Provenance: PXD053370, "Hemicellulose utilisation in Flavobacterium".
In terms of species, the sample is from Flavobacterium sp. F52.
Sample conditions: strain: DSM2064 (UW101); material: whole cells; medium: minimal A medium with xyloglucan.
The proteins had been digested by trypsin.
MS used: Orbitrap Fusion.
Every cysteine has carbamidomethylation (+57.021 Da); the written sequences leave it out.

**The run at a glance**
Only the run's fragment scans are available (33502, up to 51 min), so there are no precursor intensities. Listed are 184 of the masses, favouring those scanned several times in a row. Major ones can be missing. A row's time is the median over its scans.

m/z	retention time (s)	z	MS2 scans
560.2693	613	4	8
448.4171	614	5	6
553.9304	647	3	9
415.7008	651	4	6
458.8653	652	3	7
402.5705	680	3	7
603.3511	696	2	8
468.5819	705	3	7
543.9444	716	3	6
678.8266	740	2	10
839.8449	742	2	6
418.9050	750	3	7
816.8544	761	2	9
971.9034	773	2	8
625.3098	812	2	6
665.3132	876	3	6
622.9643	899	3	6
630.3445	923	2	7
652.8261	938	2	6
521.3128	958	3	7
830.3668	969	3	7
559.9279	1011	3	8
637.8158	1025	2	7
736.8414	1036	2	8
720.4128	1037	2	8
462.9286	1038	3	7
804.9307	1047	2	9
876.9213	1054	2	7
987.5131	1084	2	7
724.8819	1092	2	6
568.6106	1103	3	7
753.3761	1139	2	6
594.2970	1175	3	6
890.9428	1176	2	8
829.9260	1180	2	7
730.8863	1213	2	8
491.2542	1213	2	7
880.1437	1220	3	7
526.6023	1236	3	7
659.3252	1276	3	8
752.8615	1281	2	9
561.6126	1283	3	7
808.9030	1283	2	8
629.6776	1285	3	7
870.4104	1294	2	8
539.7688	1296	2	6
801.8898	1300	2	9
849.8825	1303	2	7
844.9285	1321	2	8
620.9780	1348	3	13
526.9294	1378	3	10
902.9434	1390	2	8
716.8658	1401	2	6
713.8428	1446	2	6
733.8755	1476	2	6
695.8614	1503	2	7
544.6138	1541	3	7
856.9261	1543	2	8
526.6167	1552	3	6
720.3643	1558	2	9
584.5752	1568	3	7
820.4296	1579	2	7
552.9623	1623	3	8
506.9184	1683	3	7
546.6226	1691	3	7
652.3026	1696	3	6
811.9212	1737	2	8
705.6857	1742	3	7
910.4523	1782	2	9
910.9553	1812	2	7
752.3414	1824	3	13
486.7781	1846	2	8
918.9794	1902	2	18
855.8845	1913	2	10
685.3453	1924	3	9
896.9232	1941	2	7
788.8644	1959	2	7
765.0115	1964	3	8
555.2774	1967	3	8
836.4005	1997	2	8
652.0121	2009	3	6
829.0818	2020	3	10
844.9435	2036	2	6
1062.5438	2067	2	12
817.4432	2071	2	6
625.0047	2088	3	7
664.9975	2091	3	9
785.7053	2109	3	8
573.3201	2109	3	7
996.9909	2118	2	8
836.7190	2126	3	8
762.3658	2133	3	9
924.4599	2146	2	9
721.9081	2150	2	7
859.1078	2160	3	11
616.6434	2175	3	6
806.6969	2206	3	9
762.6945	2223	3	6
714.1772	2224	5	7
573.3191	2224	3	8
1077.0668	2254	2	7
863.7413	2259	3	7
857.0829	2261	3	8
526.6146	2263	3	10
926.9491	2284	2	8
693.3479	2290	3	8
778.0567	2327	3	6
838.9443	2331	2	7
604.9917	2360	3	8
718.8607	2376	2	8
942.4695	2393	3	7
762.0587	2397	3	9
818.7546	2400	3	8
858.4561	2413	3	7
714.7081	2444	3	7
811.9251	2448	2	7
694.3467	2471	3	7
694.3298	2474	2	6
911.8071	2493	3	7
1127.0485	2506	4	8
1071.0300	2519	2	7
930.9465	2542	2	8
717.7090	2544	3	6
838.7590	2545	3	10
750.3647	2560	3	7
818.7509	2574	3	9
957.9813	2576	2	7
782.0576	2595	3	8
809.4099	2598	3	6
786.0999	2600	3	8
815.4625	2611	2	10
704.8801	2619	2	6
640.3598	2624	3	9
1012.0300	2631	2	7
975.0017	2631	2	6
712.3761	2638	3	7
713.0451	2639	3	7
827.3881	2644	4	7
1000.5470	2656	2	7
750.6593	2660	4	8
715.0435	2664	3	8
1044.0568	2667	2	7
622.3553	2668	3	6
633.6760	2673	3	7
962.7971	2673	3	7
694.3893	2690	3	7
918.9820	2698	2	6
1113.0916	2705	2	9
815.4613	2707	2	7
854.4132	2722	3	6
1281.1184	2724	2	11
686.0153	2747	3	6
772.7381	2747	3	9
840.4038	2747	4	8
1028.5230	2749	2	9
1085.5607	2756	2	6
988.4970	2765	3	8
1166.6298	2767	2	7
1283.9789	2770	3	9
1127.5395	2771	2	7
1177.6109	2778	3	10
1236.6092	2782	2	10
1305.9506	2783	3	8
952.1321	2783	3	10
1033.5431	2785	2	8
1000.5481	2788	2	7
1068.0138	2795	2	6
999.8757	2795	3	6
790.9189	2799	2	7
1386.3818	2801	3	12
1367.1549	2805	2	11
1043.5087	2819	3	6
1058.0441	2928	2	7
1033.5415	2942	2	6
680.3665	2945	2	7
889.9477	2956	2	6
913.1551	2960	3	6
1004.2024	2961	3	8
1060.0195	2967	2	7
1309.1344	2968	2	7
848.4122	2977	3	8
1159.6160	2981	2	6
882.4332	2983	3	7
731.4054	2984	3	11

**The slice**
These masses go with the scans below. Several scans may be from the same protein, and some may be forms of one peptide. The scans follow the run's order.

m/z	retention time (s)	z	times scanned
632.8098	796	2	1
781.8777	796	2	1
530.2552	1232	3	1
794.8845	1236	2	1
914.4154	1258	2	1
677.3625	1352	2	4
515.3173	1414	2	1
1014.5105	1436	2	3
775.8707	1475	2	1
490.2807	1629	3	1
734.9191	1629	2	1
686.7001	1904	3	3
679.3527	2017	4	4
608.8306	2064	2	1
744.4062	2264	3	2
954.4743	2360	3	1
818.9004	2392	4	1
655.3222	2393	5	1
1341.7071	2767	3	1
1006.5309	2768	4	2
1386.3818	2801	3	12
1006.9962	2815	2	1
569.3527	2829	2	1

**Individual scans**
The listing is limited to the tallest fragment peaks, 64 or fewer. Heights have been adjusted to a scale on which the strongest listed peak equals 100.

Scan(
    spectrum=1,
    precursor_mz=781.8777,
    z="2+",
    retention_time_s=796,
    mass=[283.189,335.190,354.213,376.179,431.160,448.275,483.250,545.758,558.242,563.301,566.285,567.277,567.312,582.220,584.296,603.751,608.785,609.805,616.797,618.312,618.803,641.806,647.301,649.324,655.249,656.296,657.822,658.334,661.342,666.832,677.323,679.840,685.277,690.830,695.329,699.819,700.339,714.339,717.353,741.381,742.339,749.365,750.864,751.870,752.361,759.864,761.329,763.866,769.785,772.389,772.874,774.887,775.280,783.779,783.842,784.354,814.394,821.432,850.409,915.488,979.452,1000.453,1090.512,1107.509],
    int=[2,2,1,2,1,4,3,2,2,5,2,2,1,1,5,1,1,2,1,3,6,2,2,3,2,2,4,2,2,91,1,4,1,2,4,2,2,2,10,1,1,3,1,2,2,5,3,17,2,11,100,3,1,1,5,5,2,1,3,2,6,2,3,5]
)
Peak assignments: y3 = 335.190, y4 = 448.275, y5 = 563.301, y7 = 749.365, y8 = 850.409, y9 = 979.452, y10 = 1107.509, y11^2 = 618.312, y12^2 = 666.832, y13^2 = 717.353, b5 = 584.296, b7 = 814.394, b9 = 1000.453, b10^2 = 558.242, y12-18^2 = 657.822, b5-18 = 566.285, b5-17 = 567.277, b6-18 = 695.329, b12-18^2 = 656.296, b13-18^2 = 699.819, p-18^2 = 772.874, int(PKQ) = 354.213, int(PKQE) = 483.250
Putative peptide: ETPKQETADDLTSK (0.99)

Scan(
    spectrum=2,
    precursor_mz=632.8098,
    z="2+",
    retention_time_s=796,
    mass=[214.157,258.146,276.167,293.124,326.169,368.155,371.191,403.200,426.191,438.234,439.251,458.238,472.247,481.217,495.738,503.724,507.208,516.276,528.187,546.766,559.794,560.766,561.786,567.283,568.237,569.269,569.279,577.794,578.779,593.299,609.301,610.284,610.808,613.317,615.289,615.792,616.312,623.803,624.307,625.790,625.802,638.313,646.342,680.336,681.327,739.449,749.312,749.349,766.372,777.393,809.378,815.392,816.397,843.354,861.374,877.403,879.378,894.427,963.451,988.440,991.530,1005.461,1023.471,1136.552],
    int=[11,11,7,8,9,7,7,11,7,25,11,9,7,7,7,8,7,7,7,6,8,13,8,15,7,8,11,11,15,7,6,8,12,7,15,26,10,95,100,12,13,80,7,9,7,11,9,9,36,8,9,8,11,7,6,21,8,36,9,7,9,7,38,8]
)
Peak assignments: y3 = 438.234, y5 = 638.313, y6 = 766.372, y7 = 894.427, y8 = 1023.471, y9 = 1136.552, b3 = 371.191, y2-17 = 258.146, y6-17 = 749.349, y7-17 = 877.403, y8-18 = 1005.461, y8-17^2 = 503.724, b5-18 = 609.301, b5-17 = 610.284, b6-18 = 680.336, b7-18 = 809.378, a2 = 214.157, p-18^2 = 623.803, p-18^2 M+1 = 624.307
Putative peptide: QLEQQAEYQK (0.99)

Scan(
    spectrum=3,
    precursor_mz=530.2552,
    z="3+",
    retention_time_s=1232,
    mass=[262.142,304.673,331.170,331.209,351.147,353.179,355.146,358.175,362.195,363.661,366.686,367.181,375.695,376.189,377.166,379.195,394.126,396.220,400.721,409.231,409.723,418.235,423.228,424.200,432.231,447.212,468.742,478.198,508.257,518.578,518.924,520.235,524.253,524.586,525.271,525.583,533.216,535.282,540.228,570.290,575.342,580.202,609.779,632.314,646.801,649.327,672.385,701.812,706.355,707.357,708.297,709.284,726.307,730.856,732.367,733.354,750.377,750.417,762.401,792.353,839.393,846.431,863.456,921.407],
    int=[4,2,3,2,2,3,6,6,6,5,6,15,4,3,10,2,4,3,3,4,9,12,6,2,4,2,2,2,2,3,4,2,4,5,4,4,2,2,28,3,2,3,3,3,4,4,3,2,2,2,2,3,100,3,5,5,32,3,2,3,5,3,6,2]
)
Peak assignments: y2 = 262.142, y3 = 377.166, y4 = 540.228, y5 = 726.307, y5^2 = 363.661, y6 = 839.393, b4 = 535.282, b5 = 649.327, b6 = 750.377, b6^2 = 375.695, b7 = 863.456, b7^2 = 432.231, b8^2 = 525.271, y5-18 = 708.297, y5-17 = 709.284, y5-17^2 = 355.146, b5-17 = 632.314, b6-18 = 732.367, b6-17 = 733.354, b6-18^2 = 366.686, b6-17^2 = 367.181, b7-17 = 846.431, b7-18^2 = 423.228, p-18^3 = 524.253, p-17^3 = 524.586, int(YDD) = 394.126, int(WYDD) = 580.202
Putative peptide: KKDYNTIWYDDK (0.90)

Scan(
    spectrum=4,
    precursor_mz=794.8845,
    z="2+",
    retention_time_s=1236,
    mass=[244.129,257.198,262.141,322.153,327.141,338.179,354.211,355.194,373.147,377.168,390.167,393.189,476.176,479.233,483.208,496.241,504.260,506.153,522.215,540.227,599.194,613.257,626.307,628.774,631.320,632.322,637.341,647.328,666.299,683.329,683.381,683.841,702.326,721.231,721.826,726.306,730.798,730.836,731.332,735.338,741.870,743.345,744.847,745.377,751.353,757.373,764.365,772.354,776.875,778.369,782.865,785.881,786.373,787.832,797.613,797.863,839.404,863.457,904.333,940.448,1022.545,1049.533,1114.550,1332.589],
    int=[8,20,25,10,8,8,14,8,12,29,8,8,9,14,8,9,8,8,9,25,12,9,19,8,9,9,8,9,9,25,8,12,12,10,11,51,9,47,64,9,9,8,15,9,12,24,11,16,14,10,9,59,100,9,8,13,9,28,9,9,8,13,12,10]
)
The same neutral mass as scan 3, at another charge and at about the same time. Shared peaks include that scan's b7, y2, y3, y4, y5 and y6.
Peak assignments: y2 = 262.141, y3 = 377.168, y4 = 540.227, y5 = 726.306, y6 = 839.404, y7 = 940.448, y10 = 1332.589, y11^2 = 730.836, b2 = 257.198, b7 = 863.457, b8 = 1049.533, b11^2 = 721.826, y2-18 = 244.129, y4-18 = 522.215, b3-18 = 354.211, b3-17 = 355.194, b5-18 = 631.320, p-18^2 = 785.881, p-17^2 = 786.373, y11^2 M+1 = 731.332
Putative peptide: KKDYNTIWYDDK (0.99)

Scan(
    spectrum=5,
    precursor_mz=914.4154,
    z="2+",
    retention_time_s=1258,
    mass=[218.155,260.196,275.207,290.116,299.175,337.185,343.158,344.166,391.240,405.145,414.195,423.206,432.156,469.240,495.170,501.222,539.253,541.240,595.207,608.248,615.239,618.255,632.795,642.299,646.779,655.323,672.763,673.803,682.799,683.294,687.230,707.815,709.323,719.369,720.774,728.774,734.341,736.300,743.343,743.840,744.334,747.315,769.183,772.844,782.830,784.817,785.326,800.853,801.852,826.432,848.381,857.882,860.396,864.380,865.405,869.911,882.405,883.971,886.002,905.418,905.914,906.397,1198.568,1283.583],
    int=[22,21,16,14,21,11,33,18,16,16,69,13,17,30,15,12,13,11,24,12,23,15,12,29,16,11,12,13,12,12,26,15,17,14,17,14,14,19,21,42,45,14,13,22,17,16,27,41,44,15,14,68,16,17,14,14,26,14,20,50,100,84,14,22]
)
Peak assignments: y2 = 260.196, y3 = 391.240, y7 = 882.405, y11 = 1283.583, y11^2 = 642.299, y12^2 = 707.815, y13^2 = 743.343, y14^2 = 800.853, y15^2 = 857.882, b3 = 343.158, b4 = 414.195, b14^2 = 784.817, y7-18 = 864.380, y13-18^2 = 734.341, b6-17 = 615.239, p-18^2 = 905.418, p-17^2 = 905.914, int(AMS) = 290.116, int(DAMS) = 405.145, int(NDAM) = 432.156, b14^2 M+1 = 785.326
Putative peptide: INDAMSGEKETTCMLK (0.99)

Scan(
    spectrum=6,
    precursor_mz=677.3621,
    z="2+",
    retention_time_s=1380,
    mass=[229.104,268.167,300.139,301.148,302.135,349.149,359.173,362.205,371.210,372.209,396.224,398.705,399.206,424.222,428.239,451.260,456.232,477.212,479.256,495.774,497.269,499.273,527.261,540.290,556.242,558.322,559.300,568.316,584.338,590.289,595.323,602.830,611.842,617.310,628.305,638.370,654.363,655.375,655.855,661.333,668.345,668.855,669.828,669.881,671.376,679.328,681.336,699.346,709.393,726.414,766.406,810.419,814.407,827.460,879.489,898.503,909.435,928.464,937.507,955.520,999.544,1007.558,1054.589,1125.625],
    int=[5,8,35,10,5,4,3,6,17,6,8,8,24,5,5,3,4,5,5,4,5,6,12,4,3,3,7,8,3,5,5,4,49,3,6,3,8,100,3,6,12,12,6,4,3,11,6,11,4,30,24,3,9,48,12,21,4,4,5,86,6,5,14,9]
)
Peak assignments: y4 = 362.205, y6 = 558.322, y7 = 655.375, y8 = 726.414, y9 = 827.460, y10 = 898.503, y11 = 955.520, y12 = 1054.589, y13 = 1125.625, y14^2 = 611.842, b2 = 229.104, b3 = 300.139, b4 = 399.206, b5 = 456.232, b6 = 527.261, b7 = 628.305, b8 = 699.346, y8-17 = 709.393, y9-17 = 810.419, y11-18 = 937.507, y14-18^2 = 602.830, b8-18 = 681.336, a4 = 371.210, a6 = 499.273, p-18^2 = 668.345, p-17^2 = 668.855, int(PAV) = 268.167, int(GATA) = 301.148, int(PAVGA) = 396.224, int(PAVGAT) = 497.269
Putative peptide: MPAVGATAPPVGSAK (0.99)

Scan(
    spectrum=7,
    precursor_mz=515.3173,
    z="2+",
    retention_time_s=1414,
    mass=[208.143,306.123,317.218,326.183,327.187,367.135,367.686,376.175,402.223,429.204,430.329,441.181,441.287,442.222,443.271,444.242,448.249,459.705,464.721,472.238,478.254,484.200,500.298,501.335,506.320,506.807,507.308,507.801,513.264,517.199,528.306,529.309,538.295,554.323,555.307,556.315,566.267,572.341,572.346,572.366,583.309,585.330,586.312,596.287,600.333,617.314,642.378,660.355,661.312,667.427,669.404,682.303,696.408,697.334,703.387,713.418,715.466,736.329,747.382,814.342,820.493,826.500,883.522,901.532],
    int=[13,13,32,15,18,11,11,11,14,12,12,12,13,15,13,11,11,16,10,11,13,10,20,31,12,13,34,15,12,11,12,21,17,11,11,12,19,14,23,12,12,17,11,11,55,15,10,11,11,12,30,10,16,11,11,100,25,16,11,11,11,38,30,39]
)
Peak assignments: y3 = 317.218, y5 = 501.335, y7 = 715.466, y9 = 901.532, b6 = 600.333, b7 = 713.418, b8 = 826.500, b9 = 883.522, b6-17 = 583.309, a6 = 572.341, p-17^2 = 506.807
Putative peptide: KGETLAILGK (0.99)

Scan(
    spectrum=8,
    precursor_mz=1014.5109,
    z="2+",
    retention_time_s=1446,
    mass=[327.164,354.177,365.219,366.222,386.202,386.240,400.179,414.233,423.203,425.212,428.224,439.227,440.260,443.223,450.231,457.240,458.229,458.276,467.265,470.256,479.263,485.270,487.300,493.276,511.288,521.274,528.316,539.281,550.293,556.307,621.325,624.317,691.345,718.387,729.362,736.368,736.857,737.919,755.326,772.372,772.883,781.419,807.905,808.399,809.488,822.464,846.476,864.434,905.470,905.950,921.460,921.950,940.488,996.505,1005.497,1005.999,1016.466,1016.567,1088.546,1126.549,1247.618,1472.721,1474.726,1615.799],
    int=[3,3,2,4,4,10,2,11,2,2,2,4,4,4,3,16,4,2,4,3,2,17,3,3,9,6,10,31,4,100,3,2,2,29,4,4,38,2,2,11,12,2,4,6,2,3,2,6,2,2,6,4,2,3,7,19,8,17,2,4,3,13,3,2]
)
Peak assignments: none made
Putative peptide: unassigned
A peptide near this m/z would explain some peaks: VSNIAAPQTGGQGQPAGGAFAK/2 at m/z 1014.02, with y3 = 365.219, b4 = 414.233, b5 = 485.270, y5 = 493.276, b6 = 556.307, y8 = 718.387, b8 = 781.419, b11 = 996.505, y12 = 1088.546

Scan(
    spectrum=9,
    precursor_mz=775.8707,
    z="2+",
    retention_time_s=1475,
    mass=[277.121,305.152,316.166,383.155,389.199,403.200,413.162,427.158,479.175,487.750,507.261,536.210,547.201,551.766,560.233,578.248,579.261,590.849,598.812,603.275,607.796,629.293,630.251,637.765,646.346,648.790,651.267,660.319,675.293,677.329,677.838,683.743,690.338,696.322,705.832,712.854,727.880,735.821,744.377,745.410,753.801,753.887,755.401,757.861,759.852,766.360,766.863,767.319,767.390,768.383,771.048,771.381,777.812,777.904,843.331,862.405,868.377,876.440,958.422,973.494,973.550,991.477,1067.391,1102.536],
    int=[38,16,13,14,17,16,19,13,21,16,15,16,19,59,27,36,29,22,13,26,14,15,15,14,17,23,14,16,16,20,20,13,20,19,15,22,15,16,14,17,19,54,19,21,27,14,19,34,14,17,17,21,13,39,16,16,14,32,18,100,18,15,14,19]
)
Peak assignments: y6 = 690.338, y8 = 876.440, y9 = 973.494, y10 = 1102.536, y10^2 = 551.766, b5 = 578.248, b6 = 675.293, y12-17^2 = 660.319, b5-18 = 560.233, p-18^2 = 766.863, int(DSFE) = 479.175
Putative peptide: VDSFEPVSSNNDLK (0.90)

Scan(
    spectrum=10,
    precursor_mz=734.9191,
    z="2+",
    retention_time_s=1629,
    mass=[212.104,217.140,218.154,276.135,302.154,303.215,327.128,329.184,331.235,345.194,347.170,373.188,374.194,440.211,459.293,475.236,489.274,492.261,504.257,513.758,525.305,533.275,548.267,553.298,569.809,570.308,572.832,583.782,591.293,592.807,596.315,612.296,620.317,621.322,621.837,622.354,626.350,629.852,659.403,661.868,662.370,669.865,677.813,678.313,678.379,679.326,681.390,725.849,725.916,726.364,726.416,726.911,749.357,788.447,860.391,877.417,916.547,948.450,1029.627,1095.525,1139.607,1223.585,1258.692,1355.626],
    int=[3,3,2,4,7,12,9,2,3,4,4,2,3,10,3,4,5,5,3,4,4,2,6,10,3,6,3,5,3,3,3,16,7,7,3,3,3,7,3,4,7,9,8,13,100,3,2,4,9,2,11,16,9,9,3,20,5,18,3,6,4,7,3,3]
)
Peak assignments: y2 = 218.154, y3 = 331.235, y4 = 459.293, y6 = 659.403, y7 = 788.447, y8 = 916.547, y9 = 1029.627, y10^2 = 572.832, y11 = 1258.692, y11^2 = 629.852, y12^2 = 678.379, b4 = 440.211, b5 = 553.298, b6 = 681.390, b10^2 = 569.809, b11^2 = 626.350, b12^2 = 661.868, y12-17^2 = 669.865, a5 = 525.305, p-18^2 = 725.916, p-17^2 = 726.416, int(PN) = 212.104, int(PND) = 327.128, int(SIQ) = 329.184, b12^2 M+1 = 662.370
Putative peptide: IPNDLKESIQLAK (0.99)

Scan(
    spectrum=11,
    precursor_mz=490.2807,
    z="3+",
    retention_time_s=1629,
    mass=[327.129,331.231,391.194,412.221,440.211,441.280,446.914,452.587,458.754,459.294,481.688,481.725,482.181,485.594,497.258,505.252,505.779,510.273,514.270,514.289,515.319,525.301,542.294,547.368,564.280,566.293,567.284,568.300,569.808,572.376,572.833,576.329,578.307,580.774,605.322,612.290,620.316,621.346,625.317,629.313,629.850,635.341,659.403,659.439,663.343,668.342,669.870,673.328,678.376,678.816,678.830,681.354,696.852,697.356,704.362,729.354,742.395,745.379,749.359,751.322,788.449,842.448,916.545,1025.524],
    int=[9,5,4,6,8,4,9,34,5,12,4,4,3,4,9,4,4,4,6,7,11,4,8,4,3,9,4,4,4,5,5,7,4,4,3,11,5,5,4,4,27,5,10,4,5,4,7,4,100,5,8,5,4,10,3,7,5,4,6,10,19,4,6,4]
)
The same neutral mass as scan 10, at another charge and at about the same time. Recurring here: scan 10's y3, y4, y6, y7, y8, y10^2, y11^2 and y12^2.
Peak assignments: y3 = 331.231, y4 = 459.294, y5 = 572.376, y6 = 659.403, y7 = 788.449, y8 = 916.545, y9^2 = 515.319, y10^2 = 572.833, y11^2 = 629.850, y12^2 = 678.376, y12^3 = 452.587, b4 = 440.211, b9^2 = 505.779, b10^2 = 569.808, y4-18 = 441.280, y11-17^2 = 621.346, y12-17^2 = 669.870, b9-17^2 = 497.258, a4 = 412.221, int(PND) = 327.129
Putative peptide: IPNDLKESIQLAK (0.99)

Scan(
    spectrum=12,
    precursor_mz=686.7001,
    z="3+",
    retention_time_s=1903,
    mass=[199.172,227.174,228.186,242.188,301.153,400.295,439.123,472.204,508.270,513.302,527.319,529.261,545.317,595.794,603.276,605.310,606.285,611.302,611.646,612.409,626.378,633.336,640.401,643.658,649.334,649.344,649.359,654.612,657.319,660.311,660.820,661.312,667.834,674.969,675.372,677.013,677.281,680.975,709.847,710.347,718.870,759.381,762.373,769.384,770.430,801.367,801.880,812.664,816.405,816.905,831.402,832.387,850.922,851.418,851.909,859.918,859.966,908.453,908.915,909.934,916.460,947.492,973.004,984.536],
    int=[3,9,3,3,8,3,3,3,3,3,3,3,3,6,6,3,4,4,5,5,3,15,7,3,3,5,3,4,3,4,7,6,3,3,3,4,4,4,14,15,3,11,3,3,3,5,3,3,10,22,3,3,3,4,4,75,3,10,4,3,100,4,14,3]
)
Peak assignments: y5 = 633.336, y6 = 762.373, y8 = 947.492, y10^2 = 595.794, y11^2 = 660.311, y12^2 = 709.847, y13^2 = 759.381, y14^2 = 816.405, y15^2 = 859.918, y16^2 = 916.460, y17^2 = 973.004, b2 = 227.174, b6 = 640.401, y15-18^2 = 850.922, a6 = 612.409, int(VEQD) = 472.204, y12^2 M+1 = 710.347, y15-18^2 M+1 = 851.418
Putative peptide: LLISNVVEQDGKEPQFNK (0.99)

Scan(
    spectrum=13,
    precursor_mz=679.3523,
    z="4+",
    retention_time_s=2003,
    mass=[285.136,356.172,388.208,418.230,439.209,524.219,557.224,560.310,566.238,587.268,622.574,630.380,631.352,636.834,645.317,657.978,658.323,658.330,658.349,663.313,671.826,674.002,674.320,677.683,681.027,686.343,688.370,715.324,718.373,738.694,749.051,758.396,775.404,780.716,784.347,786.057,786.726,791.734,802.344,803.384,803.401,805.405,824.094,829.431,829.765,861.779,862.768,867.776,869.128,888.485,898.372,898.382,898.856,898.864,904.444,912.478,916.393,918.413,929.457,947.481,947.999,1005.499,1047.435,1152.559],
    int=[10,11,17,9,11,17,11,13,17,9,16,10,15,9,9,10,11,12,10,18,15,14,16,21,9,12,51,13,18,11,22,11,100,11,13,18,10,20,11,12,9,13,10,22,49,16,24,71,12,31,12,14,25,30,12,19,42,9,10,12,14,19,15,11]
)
Peak assignments: none made
Putative peptide: not identified

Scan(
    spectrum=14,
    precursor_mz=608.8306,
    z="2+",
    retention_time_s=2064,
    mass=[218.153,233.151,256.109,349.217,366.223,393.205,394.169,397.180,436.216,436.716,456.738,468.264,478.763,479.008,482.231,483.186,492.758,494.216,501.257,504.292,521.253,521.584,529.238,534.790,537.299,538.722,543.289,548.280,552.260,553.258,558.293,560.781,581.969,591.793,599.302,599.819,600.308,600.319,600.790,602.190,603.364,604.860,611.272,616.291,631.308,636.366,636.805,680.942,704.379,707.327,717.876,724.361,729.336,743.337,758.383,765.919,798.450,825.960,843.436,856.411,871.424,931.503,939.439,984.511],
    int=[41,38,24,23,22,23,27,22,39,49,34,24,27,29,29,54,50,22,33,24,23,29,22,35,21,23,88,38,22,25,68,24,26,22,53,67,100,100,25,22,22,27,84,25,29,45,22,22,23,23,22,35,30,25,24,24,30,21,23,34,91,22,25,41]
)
Peak assignments: y2 = 233.151, y8^2 = 501.257, b4 = 482.231, b5 = 611.272, b6 = 724.361, b7 = 871.424, b7^2 = 436.216, b8 = 984.511, b8^2 = 492.758, b9^2 = 543.289, b6-17 = 707.327, a7 = 843.436, p-18^2 = 599.819, p-17^2 = 600.319
Putative peptide: KSHEELFITI (0.99)

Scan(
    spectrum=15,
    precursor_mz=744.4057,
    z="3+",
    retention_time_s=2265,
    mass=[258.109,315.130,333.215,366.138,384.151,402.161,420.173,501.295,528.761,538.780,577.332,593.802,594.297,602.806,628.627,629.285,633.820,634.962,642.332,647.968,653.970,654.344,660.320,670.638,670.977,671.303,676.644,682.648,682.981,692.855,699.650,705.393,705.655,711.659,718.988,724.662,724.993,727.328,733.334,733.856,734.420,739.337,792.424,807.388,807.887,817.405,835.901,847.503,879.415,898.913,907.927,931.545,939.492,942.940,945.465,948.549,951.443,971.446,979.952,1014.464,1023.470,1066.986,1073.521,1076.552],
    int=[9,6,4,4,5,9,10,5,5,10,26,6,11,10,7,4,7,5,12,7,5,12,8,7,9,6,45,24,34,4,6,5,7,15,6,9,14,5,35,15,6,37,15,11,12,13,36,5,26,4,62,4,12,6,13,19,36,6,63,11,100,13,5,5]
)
Peak assignments: y6 = 654.344, y7 = 817.405, y8 = 945.465, y9 = 1073.521, y10^2 = 593.802, y11^2 = 642.332, y12^2 = 692.855, b7 = 734.420, b8 = 847.503, b9 = 948.549, y11-17^2 = 633.820
Putative peptide: AVLLEHAITPIQQYSYTVGK (0.90)
Likely co-fragmented peptide: TSSGSGSGFFDQHFSQPFSVK/3 at m/z 745.34, with y3 = 333.215, b5 = 420.173, y5 = 577.332, y6 = 705.393, y7 = 792.424, y8 = 939.492, y9 = 1076.552

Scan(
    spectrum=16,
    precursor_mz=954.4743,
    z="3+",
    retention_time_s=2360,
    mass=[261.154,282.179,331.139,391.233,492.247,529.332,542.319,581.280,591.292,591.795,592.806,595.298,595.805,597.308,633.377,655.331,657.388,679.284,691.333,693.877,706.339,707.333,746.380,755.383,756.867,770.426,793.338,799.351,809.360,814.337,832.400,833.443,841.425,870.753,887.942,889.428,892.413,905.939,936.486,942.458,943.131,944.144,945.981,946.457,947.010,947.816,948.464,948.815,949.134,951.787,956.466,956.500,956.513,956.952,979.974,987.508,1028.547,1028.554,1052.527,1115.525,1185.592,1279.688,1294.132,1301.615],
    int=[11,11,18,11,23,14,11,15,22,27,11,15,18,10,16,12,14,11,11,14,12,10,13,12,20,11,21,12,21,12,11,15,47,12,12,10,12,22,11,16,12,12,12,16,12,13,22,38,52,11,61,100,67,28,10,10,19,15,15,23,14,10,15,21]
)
Peak assignments: y8 = 1052.527, y9^2 = 595.298, y16^2 = 947.010, y17^2 = 1028.547, y20^2 = 1185.592, b4 = 492.247, b6 = 691.333, b10^2 = 591.292, b14^2 = 755.383, b19^2 = 1115.525, b22^2 = 1301.615, y14-17^2 = 832.400, b14-18^2 = 746.380, p-18^3 = 948.464, p-17^3 = 948.815, b10^2 M+1 = 591.795, y9^2 M+1 = 595.805
Putative peptide: KFTDQADYVILGTGYHYQEPQFLK (0.90)

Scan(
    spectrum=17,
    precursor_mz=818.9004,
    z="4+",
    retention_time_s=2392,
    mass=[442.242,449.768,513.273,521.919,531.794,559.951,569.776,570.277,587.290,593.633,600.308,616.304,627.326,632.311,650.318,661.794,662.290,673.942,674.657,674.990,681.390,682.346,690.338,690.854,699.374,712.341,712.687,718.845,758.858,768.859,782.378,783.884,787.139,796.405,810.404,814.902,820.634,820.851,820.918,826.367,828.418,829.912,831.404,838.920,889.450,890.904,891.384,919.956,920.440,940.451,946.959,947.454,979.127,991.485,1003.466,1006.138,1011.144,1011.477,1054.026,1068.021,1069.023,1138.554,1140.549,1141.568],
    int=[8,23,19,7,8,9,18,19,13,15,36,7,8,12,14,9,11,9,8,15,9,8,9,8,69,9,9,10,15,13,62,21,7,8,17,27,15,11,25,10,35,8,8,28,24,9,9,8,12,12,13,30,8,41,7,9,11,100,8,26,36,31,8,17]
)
Peak assignments: y4 = 442.242, y5 = 513.273, y6 = 600.308, y7 = 699.374, y8 = 828.418, y9 = 991.485, y10 = 1138.554, y10^2 = 569.776, y12^2 = 690.854, y17^3 = 632.311, y27^3 = 1011.144, b6 = 681.390, b9^2 = 531.794, b14^2 = 782.378, b14^3 = 521.919, b15^2 = 838.920, b16^2 = 889.450, b17^2 = 946.959, b18^2 = 1011.477, b18^3 = 674.657, b19^2 = 1068.021, b19^3 = 712.341, b20^2 = 1141.568, y7-17 = 682.346, y8-18 = 810.404, b15-18^2 = 829.912, y10^2 M+1 = 570.277, b18^3 M+1 = 674.990
Putative peptide: KLPNVELMHNDSGQITDEIFYEVSAGHTK (0.99)

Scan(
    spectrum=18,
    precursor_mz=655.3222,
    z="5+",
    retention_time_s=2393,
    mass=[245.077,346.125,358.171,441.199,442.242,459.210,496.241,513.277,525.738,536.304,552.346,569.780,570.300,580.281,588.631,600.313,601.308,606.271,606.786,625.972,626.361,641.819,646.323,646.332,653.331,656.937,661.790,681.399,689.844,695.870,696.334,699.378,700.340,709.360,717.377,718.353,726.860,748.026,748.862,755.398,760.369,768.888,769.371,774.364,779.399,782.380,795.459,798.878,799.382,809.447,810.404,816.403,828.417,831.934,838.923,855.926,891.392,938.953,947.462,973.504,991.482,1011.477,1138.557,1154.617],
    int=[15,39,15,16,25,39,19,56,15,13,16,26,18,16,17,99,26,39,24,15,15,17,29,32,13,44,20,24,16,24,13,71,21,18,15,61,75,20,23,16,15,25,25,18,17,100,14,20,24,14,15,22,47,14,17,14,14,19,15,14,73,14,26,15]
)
Same neutral mass as scan 17, in a different charge state and at about the same time. Shared peaks include that scan's y4, y5, y6, y7, y8, y9, y10 and y10^2.
Peak assignments: y4 = 442.242, y5 = 513.277, y6 = 600.313, y7 = 699.378, y8 = 828.417, y9 = 991.482, y9^2 = 496.241, y10 = 1138.557, y10^2 = 569.780, y14^2 = 798.878, b5 = 552.346, b6 = 681.399, b11^2 = 646.323, b12^2 = 689.844, b13^2 = 718.353, b14^2 = 782.380, b15^2 = 838.923, b18^2 = 1011.477, y8-18 = 810.404, y17-18^2 = 938.953, b13-18^2 = 709.360, int(DE) = 245.077, int(TDE) = 346.125, int(ITDE) = 459.210, y14^2 M+1 = 799.382
Putative peptide: KLPNVELMHNDSGQITDEIFYEVSAGHTK (0.99)

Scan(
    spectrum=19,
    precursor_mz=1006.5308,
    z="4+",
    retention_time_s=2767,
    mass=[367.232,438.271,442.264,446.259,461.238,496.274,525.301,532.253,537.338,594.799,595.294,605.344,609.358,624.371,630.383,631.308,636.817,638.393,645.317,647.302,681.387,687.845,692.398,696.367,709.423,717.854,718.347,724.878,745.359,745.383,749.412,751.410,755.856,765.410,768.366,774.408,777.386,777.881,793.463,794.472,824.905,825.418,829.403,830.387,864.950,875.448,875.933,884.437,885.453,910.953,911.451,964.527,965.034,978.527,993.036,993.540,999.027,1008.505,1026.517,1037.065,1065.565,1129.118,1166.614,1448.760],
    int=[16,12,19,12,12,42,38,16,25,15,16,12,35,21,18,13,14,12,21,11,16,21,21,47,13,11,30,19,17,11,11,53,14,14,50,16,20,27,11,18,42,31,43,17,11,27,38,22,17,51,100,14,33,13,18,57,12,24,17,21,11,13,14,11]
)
Peak assignments: y7 = 751.410, y9 = 978.527, y10 = 1065.565, y11 = 1166.614, y13^2 = 696.367, y14 = 1448.760, y14^2 = 724.878, y15^2 = 774.408, y19^2 = 964.527, y20^2 = 993.036, b5 = 442.264, b9 = 829.403, y13-17^2 = 687.845, y15-18^2 = 765.410, b11-17 = 1008.505, int(PVYT) = 461.238, int(PALVVG) = 537.338
Putative peptide: VTLGAGNTDPVYTYTLTALSGPALVVGPQTSNLFTGLSAR (0.90)

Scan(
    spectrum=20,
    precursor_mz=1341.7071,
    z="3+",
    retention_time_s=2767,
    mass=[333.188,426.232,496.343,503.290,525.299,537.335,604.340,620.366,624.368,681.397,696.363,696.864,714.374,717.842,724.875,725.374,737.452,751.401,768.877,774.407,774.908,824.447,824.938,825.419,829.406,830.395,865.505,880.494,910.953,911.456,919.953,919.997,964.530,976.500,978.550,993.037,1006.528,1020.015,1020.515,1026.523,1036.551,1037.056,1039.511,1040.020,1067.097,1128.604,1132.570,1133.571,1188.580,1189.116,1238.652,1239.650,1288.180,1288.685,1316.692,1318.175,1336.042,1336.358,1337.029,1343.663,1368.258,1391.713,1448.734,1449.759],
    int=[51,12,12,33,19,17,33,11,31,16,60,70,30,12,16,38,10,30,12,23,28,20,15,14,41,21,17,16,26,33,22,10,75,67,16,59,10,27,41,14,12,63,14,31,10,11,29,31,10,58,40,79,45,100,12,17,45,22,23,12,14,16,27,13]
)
The same neutral mass as scan 19, in a different charge state and at about the same time. The peaks in common include that scan's b9, y7, y13^2, y14, y14^2, y15^2, y19^2 and y20^2.
Peak assignments: y3 = 333.188, y5 = 503.290, y6 = 604.340, y7 = 751.401, y9 = 978.550, y13 = 1391.713, y13^2 = 696.363, y14 = 1448.734, y14^2 = 724.875, y15^2 = 774.407, y17^2 = 880.494, y19^2 = 964.530, y20^2 = 993.037, y21^2 = 1036.551, y23^2 = 1128.604, b8 = 714.374, b9 = 829.406, b12 = 1188.580, p-17^3 = 1336.042, int(PALVVG) = 537.335, y13^2 M+1 = 696.864, y15^2 M+1 = 774.908
Putative peptide: VTLGAGNTDPVYTYTLTALSGPALVVGPQTSNLFTGLSAR (0.90)

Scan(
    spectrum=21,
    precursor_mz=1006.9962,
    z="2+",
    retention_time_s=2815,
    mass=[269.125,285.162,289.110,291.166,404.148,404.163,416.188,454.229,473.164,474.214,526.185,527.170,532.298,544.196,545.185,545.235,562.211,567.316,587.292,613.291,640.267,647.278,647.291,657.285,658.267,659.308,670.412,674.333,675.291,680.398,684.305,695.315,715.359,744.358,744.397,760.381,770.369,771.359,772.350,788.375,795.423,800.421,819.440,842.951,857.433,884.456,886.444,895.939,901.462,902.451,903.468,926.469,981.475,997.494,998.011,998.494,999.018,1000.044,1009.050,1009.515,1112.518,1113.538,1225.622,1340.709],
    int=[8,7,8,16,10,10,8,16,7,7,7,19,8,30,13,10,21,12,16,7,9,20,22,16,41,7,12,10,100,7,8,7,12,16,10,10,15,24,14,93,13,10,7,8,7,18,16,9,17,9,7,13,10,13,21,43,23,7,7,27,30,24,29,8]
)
Peak assignments: y3 = 291.166, y4 = 454.229, y5 = 567.316, y6 = 680.398, y7 = 795.423, y8 = 926.469, y9 = 997.494, y10 = 1112.518, y11 = 1225.622, b3 = 289.110, b4 = 404.148, b6 = 562.211, b7 = 675.291, b8 = 788.375, b9 = 901.462, b5-18 = 473.164, b6-18 = 544.196, b6-17 = 545.185, b7-18 = 657.285, b7-17 = 658.267, b8-18 = 770.369, b8-17 = 771.359, a8 = 760.381, p-17^2 = 998.494
Putative peptide: NSSDSALIIDAMDLLYSGK (0.99)

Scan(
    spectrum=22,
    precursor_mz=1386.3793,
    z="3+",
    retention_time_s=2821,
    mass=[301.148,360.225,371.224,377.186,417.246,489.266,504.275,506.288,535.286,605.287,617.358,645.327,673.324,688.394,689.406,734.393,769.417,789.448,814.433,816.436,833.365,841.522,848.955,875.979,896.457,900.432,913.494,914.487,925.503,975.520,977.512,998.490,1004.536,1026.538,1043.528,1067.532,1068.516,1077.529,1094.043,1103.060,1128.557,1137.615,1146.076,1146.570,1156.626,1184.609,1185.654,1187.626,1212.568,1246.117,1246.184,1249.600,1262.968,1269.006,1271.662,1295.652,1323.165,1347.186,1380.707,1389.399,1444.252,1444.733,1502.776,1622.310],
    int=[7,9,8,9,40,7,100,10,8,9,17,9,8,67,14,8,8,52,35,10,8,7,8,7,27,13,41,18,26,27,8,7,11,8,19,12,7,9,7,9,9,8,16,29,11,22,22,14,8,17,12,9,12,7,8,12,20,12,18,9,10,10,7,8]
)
Peak assignments: none made
Putative peptide: unassigned

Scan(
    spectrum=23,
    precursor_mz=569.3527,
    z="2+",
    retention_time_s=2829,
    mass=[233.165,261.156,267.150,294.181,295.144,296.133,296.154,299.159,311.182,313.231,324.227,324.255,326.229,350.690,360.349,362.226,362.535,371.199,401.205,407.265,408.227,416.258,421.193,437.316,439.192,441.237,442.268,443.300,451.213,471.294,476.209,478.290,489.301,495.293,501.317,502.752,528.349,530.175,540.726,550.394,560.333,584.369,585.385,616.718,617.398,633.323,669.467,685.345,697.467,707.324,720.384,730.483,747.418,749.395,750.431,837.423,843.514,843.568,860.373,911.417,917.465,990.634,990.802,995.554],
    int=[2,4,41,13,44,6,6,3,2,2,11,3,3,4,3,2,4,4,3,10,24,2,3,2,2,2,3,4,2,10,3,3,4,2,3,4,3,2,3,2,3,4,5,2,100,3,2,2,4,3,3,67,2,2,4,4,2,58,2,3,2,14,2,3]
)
Peak assignments: y2 = 294.181, y3 = 407.265, y5 = 617.398, y6 = 730.483, y7 = 843.568, y8 = 990.634, b2 = 295.144, b3 = 408.227, a2 = 267.150, int(LLP) = 324.227, int(FLLP) = 471.294
Putative peptide: FFLLPILFK (0.99)

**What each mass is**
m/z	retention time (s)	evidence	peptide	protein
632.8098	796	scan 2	QLEQQAEYQK	-
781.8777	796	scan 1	ETPKQETADDLTSK	-
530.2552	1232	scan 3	KKDYNTIWYDDK	-
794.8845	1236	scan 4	KKDYNTIWYDDK	-
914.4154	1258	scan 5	INDAMSGEKETTCMLK	-
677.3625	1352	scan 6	MPAVGATAPPVGSAK	-
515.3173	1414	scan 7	KGETLAILGK	yheI
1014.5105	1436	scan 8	no label	-
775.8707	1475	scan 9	VDSFEPVSSNNDLK	-
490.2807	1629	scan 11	IPNDLKESIQLAK	-
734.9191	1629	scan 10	IPNDLKESIQLAK	-
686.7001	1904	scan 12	LLISNVVEQDGKEPQFNK	-
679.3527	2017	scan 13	no label	-
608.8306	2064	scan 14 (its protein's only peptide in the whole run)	KSHEELFITI	yfkO (rests on one peptide)
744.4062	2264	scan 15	AVLLEHAITPIQQYSYTVGK	a variant or close relative of NYN domain protein (A0AAC9CYJ6)
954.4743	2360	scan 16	KFTDQADYVILGTGYHYQEPQFLK	-
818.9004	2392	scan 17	KLPNVELMHNDSGQITDEIFYEVSAGHTK	-
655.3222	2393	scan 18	KLPNVELMHNDSGQITDEIFYEVSAGHTK	-
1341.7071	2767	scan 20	VTLGAGNTDPVYTYTLTALSGPALVVGPQTSNLFTGLSAR	-
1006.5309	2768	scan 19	VTLGAGNTDPVYTYTLTALSGPALVVGPQTSNLFTGLSAR	-
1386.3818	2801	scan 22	no label	-
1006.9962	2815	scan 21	NSSDSALIIDAMDLLYSGK	NYN domain protein (A0AAC9CYJ6)
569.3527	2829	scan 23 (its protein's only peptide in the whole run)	FFLLPILFK	Histidine kinase (A0AAC9GKJ3) (rests on one peptide)

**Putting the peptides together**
- Scans 15 and 21: 2 peptides of NYN domain protein (BB050_00228, A0AAC9CYJ6, Flavobacterium anhuiense) or of its close relatives.